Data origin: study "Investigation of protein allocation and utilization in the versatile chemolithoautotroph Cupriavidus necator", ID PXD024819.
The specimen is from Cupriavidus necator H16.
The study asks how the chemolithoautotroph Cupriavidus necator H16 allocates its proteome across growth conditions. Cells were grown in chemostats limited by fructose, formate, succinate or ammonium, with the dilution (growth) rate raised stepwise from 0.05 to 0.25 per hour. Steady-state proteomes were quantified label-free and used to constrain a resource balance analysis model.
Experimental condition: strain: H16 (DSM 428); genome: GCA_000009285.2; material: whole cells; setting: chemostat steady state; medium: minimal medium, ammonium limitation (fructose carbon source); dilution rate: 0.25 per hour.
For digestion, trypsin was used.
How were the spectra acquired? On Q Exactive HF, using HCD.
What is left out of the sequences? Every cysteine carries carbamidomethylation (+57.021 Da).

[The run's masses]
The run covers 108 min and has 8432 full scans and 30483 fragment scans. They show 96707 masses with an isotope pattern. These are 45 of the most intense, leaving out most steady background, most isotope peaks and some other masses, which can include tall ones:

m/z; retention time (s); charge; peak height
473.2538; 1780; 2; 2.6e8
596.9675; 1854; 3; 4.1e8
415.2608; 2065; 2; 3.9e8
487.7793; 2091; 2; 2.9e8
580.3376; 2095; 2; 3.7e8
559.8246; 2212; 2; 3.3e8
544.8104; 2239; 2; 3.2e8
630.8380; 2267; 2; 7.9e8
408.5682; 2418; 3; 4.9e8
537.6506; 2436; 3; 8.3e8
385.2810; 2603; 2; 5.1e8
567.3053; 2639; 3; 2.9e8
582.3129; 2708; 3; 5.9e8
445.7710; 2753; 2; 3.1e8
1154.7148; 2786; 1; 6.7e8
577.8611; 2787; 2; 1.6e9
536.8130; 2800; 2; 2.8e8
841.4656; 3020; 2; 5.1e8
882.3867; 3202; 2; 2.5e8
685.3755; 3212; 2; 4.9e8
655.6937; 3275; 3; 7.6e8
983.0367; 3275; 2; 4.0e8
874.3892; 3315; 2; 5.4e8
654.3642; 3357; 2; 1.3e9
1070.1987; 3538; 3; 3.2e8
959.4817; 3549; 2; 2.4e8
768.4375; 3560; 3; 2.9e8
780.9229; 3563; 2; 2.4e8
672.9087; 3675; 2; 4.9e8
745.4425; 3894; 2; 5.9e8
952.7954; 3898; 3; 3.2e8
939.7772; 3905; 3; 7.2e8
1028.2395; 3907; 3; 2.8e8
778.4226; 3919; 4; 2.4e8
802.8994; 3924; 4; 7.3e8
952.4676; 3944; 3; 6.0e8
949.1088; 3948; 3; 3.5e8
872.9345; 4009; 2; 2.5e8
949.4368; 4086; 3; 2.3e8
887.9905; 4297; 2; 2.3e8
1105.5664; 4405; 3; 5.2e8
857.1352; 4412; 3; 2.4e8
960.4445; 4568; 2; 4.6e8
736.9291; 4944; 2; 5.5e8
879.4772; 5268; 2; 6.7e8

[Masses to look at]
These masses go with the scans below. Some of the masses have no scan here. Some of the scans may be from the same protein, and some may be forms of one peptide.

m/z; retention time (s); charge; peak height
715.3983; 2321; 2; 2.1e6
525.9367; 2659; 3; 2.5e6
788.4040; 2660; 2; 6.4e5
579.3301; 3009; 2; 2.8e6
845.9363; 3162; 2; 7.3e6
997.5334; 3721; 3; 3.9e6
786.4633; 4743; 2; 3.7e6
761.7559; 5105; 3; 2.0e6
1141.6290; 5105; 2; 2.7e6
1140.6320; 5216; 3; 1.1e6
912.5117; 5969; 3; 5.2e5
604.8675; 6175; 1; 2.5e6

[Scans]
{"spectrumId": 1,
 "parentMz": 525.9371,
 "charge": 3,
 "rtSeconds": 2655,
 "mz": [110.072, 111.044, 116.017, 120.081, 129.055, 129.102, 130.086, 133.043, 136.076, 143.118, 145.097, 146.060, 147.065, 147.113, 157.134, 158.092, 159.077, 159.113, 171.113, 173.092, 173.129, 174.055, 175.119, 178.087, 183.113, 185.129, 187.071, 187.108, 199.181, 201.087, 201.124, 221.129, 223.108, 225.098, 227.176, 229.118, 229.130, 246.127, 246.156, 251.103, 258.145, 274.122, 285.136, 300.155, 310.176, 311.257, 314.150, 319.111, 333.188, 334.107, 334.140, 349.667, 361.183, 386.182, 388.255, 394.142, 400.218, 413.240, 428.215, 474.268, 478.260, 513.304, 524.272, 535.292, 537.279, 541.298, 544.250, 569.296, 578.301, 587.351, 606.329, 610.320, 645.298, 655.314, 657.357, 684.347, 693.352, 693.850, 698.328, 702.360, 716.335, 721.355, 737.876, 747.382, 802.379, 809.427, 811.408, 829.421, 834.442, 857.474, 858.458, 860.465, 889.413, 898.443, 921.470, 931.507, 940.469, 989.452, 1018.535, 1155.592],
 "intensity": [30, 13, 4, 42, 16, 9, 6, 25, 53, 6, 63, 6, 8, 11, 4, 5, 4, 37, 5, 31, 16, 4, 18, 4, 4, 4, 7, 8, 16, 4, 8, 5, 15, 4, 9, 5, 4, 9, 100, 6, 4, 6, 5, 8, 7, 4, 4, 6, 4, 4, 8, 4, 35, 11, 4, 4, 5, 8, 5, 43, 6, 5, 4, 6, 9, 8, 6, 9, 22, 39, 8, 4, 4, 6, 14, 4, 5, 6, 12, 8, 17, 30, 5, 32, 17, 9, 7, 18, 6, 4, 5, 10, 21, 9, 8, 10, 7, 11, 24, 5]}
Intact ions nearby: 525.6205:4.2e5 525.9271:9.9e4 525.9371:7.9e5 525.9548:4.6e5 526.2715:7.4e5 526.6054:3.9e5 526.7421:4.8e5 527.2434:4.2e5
Peak assignments:
110.072: immonium H
120.081: immonium F
133.043: immonium C(cam)
145.097: a2
157.134: int AL-CO
158.092: y1-NH3
159.077: int SA
173.092: b2
175.119: y1
185.129: int AL
187.071: int DA
199.181: int LL-CO
201.124: int LD-CO
225.098: int HS
227.176: int LL
229.118: int LD
229.130: y2-NH3
246.127: int LC-CO
246.156: y2
274.122: int LC
285.136: int FH
300.155: int LDA
314.150: b6-H2O(2+)
349.667: b7-H2O(2+)
361.183: y3
386.182: int TFH
413.240: int LLDA
474.268: y4
569.296: y10-H2O(2+)
578.301: y10(2+)
587.351: y5
645.298: b6
693.352: y12-H2O(2+)
693.850: y12-NH3(2+)
698.328: b7-H2O
702.360: y12(2+)
716.335: b7
737.876: y13(2+)
747.382: y6
811.408: b8-H2O
829.421: b8
860.465: y7
931.507: y8
989.452: b9
1018.535: y9
1155.592: y10
Best hit: TATFHSALCLLDAR
Match probability: 99%
Also possible: none in contention

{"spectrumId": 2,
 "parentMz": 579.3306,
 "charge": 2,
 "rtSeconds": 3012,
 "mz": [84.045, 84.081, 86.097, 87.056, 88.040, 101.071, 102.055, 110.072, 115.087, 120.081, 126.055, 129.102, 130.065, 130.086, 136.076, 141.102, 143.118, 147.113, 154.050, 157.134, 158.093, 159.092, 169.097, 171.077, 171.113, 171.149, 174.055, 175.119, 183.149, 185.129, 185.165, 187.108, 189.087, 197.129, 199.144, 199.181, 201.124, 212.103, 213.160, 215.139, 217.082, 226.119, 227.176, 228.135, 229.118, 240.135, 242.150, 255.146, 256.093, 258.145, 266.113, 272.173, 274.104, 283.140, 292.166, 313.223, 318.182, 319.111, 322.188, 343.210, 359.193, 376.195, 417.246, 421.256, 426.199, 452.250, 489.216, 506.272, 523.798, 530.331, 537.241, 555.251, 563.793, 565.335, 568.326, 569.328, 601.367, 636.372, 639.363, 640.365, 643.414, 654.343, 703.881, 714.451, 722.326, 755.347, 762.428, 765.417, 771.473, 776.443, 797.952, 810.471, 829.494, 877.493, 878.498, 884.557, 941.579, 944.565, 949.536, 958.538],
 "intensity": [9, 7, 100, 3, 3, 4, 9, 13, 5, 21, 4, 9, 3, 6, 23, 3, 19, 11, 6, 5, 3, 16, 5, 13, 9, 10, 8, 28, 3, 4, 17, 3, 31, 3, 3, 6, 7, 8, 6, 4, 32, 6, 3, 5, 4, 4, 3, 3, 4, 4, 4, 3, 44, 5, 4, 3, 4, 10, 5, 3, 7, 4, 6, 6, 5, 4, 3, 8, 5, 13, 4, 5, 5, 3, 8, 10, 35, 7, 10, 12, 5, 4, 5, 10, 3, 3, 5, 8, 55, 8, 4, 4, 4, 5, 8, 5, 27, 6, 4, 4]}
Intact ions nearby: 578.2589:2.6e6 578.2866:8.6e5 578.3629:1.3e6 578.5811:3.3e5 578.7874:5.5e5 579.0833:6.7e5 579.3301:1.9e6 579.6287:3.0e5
Peak assignments:
84.045: immonium E-H2O
86.097: immonium L/I
102.055: immonium E
143.118: int GL-CO
157.134: int IA-CO
158.093: y1-NH3
171.113: int GL
175.119: y1
185.129: int IA
189.087: a2
199.181: int LL-CO
217.082: b2
227.176: int LL
228.135: int GLG
242.150: int GIA
256.093: b3-H2O
274.104: b3
417.246: y3
426.199: b5-H2O
530.331: y4
601.367: y5
714.451: y6
771.473: y7
884.557: y8
941.579: y9
Best hit: SEGLGIALLER
Match probability: 99%
Also possible: none in contention

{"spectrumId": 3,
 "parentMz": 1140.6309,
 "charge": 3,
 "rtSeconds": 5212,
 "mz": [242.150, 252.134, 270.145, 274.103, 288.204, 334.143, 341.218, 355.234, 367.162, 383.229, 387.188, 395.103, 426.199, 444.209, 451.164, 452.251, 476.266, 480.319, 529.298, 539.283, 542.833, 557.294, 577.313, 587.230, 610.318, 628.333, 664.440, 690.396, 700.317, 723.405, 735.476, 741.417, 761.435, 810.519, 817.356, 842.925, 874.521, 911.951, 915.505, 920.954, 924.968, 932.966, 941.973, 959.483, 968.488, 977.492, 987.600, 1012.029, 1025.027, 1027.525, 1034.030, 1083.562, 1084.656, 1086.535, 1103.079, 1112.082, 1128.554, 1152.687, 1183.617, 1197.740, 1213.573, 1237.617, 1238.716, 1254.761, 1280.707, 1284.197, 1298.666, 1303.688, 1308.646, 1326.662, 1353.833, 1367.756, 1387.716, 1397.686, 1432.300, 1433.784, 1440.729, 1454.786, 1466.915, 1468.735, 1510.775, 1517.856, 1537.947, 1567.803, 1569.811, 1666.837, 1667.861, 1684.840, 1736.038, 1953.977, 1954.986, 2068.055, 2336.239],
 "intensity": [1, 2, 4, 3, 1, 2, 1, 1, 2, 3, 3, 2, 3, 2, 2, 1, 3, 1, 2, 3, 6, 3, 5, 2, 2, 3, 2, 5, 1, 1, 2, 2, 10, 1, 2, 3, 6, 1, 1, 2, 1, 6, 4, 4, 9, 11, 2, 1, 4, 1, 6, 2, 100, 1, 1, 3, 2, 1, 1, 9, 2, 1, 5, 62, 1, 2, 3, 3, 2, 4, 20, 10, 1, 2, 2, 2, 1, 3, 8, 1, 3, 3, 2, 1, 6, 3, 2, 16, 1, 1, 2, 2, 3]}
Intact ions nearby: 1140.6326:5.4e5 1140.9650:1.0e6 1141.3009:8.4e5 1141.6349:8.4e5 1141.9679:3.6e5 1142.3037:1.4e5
Peak assignments:
242.150: int GIA
252.134: int PTA-H2O
270.145: int PTA
274.103: b3
288.204: y2
341.218: int GLGI
355.234: int LGIA
383.229: int PTAL
387.188: b4
426.199: b5-H2O
444.209: b5
476.266: y4
529.298: a6
539.283: b6-H2O
542.833: y10(2+)
557.294: b6
577.313: y5
610.318: b7-H2O
628.333: b7
690.396: y6
723.405: b8-H2O
741.417: b8
761.435: y7
842.925: b16(2+)
874.521: y8
932.966: b18-H2O(2+)
941.973: b18(2+)
968.488: b19-H2O(2+)
977.492: b19(2+)
987.600: y9
1025.027: b20-H2O(2+)
1034.030: b20(2+)
1083.562: b21(2+)
1084.656: y10
1103.079: b22-H2O(2+)
1112.082: b22(2+)
1197.740: y11
1238.716: b12
1254.761: y12
1353.833: y13
1367.756: b13
1432.300: y27(2+)
1454.786: b14
1466.915: y14
1537.947: y15
1569.811: b15
1666.837: b16-H2O
1684.840: b16
1736.038: y17
1953.977: b19
1954.986: b19 isotope
2336.239: b23
Best hit: SEGLGIALLERVESDDPTALVGLPLIALTGMLR
Match probability: 99%
Also possible: none in contention

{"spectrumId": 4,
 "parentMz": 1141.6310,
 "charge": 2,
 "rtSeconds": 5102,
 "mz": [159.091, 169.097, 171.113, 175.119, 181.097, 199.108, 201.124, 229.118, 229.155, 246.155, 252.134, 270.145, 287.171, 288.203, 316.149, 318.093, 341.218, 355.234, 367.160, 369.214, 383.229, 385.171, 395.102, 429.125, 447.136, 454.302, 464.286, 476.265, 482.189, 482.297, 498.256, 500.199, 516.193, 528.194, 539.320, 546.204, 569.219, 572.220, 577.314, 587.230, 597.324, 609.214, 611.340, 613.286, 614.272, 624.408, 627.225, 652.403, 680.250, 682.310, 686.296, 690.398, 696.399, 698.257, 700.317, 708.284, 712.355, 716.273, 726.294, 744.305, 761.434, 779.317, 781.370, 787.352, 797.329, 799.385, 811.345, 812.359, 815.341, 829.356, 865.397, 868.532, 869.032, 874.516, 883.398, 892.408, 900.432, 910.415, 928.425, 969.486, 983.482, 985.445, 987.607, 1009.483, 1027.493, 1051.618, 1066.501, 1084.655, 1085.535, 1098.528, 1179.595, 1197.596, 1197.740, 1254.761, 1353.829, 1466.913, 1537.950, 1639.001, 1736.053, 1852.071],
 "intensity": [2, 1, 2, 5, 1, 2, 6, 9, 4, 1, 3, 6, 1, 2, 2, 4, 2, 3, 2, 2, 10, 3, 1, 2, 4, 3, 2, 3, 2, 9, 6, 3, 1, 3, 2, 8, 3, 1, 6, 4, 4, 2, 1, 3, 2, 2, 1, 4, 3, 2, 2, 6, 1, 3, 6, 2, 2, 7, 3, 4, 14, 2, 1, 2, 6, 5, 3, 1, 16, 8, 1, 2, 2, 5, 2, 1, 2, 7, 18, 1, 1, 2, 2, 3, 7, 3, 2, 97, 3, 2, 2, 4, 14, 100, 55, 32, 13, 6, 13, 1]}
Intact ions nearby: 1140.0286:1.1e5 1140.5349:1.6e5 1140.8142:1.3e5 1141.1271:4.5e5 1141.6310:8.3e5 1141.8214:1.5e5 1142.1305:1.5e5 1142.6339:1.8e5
Peak assignments:
171.113: int GL
175.119: y1
181.097: int PT-H2O
199.108: int PT
201.124: a2
229.118: b2
252.134: int PTA-H2O
270.145: int PTA
288.203: y2
316.149: b3
318.093: int SDD
341.218: int ALVG
383.229: int PTAL
385.171: int DPTA
447.136: int ESDD
476.265: y4
482.297: int PTALV
528.194: b5-H2O
539.320: int PTALVG
546.204: b5
577.314: y5
690.398: y6
726.294: b7-H2O
744.305: b7
761.434: y7
787.352: a8
797.329: b8-H2O
815.341: b8
868.532: y17(2+)
869.032: y17(2+) isotope
874.516: y8
900.432: a9
910.415: b9-H2O
928.425: b9
987.607: y9
1009.483: b10-H2O
1027.493: b10
1066.501: b11-H2O
1084.655: y10
1179.595: b12-H2O
1197.596: b12
1197.740: y11
1254.761: y12
1353.829: y13
1466.913: y14
1537.950: y15
1639.001: y16
1736.053: y17
Best hit: VESDDPTALVGLPLIALTGMLR via the M+1 peak
Match probability: 99%
Also possible: none in contention

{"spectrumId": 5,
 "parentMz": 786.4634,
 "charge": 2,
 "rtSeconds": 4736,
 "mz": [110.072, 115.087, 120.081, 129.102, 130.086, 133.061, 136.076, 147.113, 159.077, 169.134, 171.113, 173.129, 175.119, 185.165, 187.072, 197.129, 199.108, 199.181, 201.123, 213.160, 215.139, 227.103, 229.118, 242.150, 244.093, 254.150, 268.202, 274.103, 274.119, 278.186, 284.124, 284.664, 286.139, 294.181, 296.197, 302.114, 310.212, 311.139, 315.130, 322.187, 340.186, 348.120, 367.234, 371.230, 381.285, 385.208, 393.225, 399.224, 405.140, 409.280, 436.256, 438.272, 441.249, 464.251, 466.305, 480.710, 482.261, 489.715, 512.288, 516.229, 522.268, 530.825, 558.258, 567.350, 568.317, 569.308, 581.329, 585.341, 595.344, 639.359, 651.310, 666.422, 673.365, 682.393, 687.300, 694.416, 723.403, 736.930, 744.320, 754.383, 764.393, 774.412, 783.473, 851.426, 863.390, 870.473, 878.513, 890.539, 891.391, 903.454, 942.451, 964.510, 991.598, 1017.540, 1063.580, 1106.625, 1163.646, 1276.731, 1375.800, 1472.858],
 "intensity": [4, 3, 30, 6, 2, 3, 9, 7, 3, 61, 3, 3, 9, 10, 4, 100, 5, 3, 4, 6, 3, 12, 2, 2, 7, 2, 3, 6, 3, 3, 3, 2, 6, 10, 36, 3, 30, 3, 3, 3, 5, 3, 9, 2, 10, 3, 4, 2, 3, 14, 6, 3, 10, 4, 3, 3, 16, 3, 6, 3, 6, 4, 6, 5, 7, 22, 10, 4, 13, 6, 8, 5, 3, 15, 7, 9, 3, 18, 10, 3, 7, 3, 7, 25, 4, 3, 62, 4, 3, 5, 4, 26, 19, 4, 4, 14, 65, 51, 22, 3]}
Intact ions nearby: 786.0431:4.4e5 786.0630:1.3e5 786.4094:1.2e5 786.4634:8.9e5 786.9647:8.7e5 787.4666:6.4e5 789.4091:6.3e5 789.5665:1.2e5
Peak assignments:
120.081: immonium F
129.102: y1-H2O
130.086: y1-NH3
147.113: y1
169.134: a2
171.113: int LG
185.165: int VL-CO
197.129: b2
201.123: int DL-CO
213.160: int VL
229.118: int DL
242.150: int IGA
268.202: a3
278.186: b3-H2O
286.139: int LGD
294.181: y2
296.197: b3
310.212: int PVL
367.234: int PVLG
381.285: a4
385.208: int VLGD
399.224: int LGDL
409.280: b4
438.272: int PVIGA
441.249: y3
466.305: b5
482.261: int PVLGD
512.288: y4
569.308: y5
581.329: b6
585.341: int PVIGAF
595.344: int PVLGDL
666.422: a7
682.393: y6
694.416: b7
736.930: y14(2+)
878.513: y8
890.539: b9
991.598: y9
1106.625: y10
1163.646: y11
1276.731: y12
1375.800: y13
1472.858: y14
Best hit: VPVLGDLPVIGAFFK
Match probability: 99%
Also possible: none in contention

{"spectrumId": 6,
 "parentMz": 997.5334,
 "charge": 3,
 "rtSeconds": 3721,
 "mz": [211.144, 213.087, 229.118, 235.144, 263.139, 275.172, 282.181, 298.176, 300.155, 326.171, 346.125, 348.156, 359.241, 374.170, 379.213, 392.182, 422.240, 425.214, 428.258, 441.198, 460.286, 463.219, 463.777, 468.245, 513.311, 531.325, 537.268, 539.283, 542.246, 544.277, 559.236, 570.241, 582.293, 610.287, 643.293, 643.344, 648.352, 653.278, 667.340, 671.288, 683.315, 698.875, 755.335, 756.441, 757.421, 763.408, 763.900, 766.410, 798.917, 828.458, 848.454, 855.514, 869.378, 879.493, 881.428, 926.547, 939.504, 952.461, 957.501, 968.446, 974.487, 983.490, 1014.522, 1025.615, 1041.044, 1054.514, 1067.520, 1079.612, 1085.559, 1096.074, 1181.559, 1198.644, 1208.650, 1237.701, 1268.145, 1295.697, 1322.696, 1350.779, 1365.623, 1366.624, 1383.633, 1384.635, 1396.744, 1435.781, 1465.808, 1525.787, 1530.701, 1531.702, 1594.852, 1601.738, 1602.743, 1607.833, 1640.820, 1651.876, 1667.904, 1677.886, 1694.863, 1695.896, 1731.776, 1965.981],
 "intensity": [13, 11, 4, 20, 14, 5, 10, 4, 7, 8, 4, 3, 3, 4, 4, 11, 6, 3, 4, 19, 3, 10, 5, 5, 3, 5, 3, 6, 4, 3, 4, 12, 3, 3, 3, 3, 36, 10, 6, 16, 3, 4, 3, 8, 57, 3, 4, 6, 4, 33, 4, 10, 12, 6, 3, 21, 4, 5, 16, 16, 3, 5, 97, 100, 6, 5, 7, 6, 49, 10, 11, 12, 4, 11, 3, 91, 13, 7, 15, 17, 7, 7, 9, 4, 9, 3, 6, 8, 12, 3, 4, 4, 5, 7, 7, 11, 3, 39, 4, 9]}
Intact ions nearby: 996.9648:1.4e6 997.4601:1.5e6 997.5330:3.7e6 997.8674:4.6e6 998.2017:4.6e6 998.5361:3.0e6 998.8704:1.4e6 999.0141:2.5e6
Peak assignments:
211.144: int IP
213.087: int PD
229.118: int EV
282.181: int PLA
300.155: int EVA
326.171: int PDI
346.125: int DET
359.241: y3
374.170: int PFE
379.213: y7(2+)
428.258: b7(2+)
441.198: int PDID
460.286: y4
463.777: b8(2+)
468.245: int PLAGE
513.311: b9(2+)
531.325: y5
539.283: int PLAGEA
544.277: int PFEVA
570.241: int PDIDE
643.344: y6-NH3
648.352: y13(2+)
671.288: int PDIDET
698.875: y14(2+)
756.441: b6
757.421: y7
828.458: y8
848.454: b15(2+)
855.514: b7
926.547: b8
957.501: y9
974.487: y19-H2O(2+)
983.490: y19(2+)
1014.522: y10
1025.615: b9
1085.559: y11
1198.644: y12
1237.701: b11
1295.697: y13
1350.779: b12
1396.744: y14
1465.808: b13
1525.787: y15
1594.852: b14
1640.820: y16
1667.904: a15
1677.886: b15-H2O
1695.896: b15
1965.981: y19
Best hit: LRIPFEVAVPDIDETPLAGEAPEATALR
Match probability: 99%
Also possible: none in contention

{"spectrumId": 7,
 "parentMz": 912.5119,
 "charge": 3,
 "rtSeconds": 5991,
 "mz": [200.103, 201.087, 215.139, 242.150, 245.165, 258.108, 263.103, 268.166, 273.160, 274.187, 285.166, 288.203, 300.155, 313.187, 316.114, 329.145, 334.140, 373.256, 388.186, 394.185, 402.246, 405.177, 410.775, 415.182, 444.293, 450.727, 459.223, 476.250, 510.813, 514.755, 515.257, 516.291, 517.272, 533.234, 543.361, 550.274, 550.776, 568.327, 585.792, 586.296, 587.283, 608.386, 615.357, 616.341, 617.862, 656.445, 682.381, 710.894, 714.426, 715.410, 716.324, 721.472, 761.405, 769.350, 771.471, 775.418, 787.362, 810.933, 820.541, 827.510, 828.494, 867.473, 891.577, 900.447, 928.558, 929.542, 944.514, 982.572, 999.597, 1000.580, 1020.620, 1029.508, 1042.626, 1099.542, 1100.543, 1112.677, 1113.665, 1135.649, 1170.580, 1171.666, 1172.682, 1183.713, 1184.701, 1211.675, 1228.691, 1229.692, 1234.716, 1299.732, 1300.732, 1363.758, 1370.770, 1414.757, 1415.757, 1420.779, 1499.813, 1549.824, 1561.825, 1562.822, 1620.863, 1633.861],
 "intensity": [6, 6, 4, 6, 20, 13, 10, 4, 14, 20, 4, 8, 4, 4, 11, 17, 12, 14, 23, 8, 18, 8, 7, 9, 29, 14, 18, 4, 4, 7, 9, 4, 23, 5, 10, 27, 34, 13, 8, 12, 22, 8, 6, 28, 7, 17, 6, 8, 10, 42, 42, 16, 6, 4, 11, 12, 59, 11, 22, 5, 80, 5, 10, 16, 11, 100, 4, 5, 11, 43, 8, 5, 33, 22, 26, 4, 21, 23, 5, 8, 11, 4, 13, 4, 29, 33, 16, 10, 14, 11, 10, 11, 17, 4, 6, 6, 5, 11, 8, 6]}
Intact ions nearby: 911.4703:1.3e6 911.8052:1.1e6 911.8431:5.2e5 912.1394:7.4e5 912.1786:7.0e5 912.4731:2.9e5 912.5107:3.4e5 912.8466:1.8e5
Peak assignments: none made
Best hit: not identified

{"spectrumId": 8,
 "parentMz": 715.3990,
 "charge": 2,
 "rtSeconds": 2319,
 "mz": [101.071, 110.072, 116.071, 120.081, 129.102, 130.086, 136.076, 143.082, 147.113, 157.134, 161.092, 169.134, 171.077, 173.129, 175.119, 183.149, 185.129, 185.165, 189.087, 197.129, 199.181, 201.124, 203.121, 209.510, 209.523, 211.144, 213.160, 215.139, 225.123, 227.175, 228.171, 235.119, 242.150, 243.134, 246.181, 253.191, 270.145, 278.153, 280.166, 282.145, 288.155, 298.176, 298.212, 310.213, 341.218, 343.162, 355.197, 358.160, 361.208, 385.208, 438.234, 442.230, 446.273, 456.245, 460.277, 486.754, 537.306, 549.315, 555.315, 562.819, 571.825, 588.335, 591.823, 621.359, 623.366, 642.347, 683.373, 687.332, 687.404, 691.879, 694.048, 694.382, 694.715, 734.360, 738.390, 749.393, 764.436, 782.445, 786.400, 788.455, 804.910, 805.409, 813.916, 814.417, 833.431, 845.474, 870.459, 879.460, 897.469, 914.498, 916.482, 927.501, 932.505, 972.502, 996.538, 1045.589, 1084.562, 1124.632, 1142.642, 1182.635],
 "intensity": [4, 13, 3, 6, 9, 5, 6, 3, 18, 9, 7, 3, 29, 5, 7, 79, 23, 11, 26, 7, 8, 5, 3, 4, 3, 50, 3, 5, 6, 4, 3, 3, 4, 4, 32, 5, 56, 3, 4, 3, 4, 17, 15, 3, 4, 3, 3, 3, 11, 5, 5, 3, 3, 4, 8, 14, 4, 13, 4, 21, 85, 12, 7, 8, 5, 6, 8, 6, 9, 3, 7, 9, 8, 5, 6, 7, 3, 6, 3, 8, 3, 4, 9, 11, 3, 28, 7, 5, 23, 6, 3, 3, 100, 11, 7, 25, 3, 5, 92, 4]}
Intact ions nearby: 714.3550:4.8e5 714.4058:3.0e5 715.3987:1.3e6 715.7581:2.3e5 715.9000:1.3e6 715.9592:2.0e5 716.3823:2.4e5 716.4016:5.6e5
Peak assignments:
101.071: immonium Q
129.102: y1-H2O
130.086: y1-NH3
147.113: y1
161.092: a2
169.134: int VP-CO
171.077: b2-H2O
173.129: int TV-CO
183.149: int PL-CO
189.087: b2
197.129: int VP
201.124: int TV
211.144: int PL
228.171: y2-H2O
246.181: y2
270.145: b3-H2O
280.166: int TVP-H2O
288.155: b3
298.176: int TVP
310.213: int VPL
343.162: int QVD
355.197: int PLSG
361.208: y3
385.208: b4
442.230: int VQVD
456.245: int PLSGT
460.277: y4
555.315: int PLSGTV
562.819: y11-H2O(2+)
571.825: y11(2+)
588.335: y5
621.359: y12(2+)
642.347: b7
687.404: y6
788.455: y7
845.474: y8
914.498: y9-H2O
932.505: y9
1045.589: y10
1124.632: y11-H2O
1142.642: y11
Best hit: STVPLSGTVQVDVK
Match probability: 99%
Also possible: none in contention

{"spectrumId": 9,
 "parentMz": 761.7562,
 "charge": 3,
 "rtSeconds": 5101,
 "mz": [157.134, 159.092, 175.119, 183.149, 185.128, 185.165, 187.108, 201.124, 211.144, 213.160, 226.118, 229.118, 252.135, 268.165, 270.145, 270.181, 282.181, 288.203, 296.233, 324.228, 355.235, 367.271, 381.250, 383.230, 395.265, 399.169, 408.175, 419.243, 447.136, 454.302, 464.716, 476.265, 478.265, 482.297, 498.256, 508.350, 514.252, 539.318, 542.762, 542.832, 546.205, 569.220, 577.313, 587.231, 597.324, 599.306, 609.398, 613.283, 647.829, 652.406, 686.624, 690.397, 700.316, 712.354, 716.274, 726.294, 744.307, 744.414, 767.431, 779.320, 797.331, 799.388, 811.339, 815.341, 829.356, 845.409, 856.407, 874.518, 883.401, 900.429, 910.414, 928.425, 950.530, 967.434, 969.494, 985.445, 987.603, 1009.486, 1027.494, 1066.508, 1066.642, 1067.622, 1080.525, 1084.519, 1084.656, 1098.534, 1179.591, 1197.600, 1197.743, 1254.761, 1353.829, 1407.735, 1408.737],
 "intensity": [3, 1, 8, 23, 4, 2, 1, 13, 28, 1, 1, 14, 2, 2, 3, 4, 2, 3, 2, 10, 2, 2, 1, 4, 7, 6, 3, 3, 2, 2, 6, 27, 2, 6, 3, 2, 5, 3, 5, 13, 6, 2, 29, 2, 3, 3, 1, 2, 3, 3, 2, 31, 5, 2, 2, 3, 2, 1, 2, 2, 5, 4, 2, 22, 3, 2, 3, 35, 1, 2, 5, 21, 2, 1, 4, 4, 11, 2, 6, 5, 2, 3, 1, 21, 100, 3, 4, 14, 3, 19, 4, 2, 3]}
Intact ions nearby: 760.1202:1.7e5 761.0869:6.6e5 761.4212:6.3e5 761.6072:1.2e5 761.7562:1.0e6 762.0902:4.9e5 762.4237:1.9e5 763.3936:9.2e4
Peak assignments:
157.134: int AL-CO
175.119: y1
183.149: int LP-CO
185.128: int AL
185.165: int LV-CO
201.124: a2
211.144: int LP
213.160: int LV
229.118: b2
252.135: int PTA-H2O
268.165: int GLP
270.145: int PTA
270.181: int LVG
288.203: y2
324.228: int LPL
381.250: int GLPL
383.230: int PTAL
395.265: int PLIA
419.243: y3
447.136: int ESDD
476.265: y4
482.297: int PTALV
508.350: int PLIAL
539.318: int PTALVG
542.832: y10(2+)
546.205: b5
577.313: y5
609.398: int PLIALT
690.397: y6
726.294: b7-H2O
744.307: b7
744.414: y7-NH3
797.331: b8-H2O
815.341: b8
874.518: y8
900.429: a9
910.414: b9-H2O
928.425: b9
987.603: y9
1009.486: b10-H2O
1027.494: b10
1066.508: b11-H2O
1066.642: y10-H2O
1067.622: y10-NH3
1084.519: b11
1084.656: y10
1179.591: b12-H2O
1197.600: b12
1197.743: y11
1254.761: y12
1353.829: y13
1407.735: b14
1408.737: b14 isotope
Best hit: VESDDPTALVGLPLIALTGMLR via the M+2 peak
Match probability: 99%
Also possible: none in contention

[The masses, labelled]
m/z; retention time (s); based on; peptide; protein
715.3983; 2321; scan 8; STVPLSGTVQVDVK; cpaC2
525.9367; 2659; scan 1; TATFHSALCLLDAR; 7-methyl-GTP pyrophosphatase (Q0K8L5)
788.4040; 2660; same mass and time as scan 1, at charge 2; TATFHSALCLLDAR; 7-methyl-GTP pyrophosphatase (Q0K8L5)
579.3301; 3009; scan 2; SEGLGIALLER; 7-methyl-GTP pyrophosphatase (Q0K8L5)
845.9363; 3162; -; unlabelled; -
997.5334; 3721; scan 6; LRIPFEVAVPDIDETPLAGEAPEATALR; 7-methyl-GTP pyrophosphatase (Q0K8L5)
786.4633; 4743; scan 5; VPVLGDLPVIGAFFK; cpaC2
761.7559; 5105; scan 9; VESDDPTALVGLPLIALTGMLR via the M+2 peak; 7-methyl-GTP pyrophosphatase (Q0K8L5)
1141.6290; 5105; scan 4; VESDDPTALVGLPLIALTGMLR via the M+1 peak; 7-methyl-GTP pyrophosphatase (Q0K8L5)
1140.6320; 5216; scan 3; SEGLGIALLERVESDDPTALVGLPLIALTGMLR; 7-methyl-GTP pyrophosphatase (Q0K8L5)
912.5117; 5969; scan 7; unlabelled; -
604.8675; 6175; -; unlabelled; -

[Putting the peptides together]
- Scans 1, 2, 3, 4, 6 and 9: 5 peptides of 7-methyl-GTP pyrophosphatase (H16_A2573, Q0K8L5). These scans cover residues 25-52, 104-117 and 158-190 of its 199 residues.
- Scans 5 and 8: 2 peptides of Flp pilus assembly protein, secretin (cpaC2, Q0K4T8). These scans cover residues 175-188 and 392-406 of its 470 residues.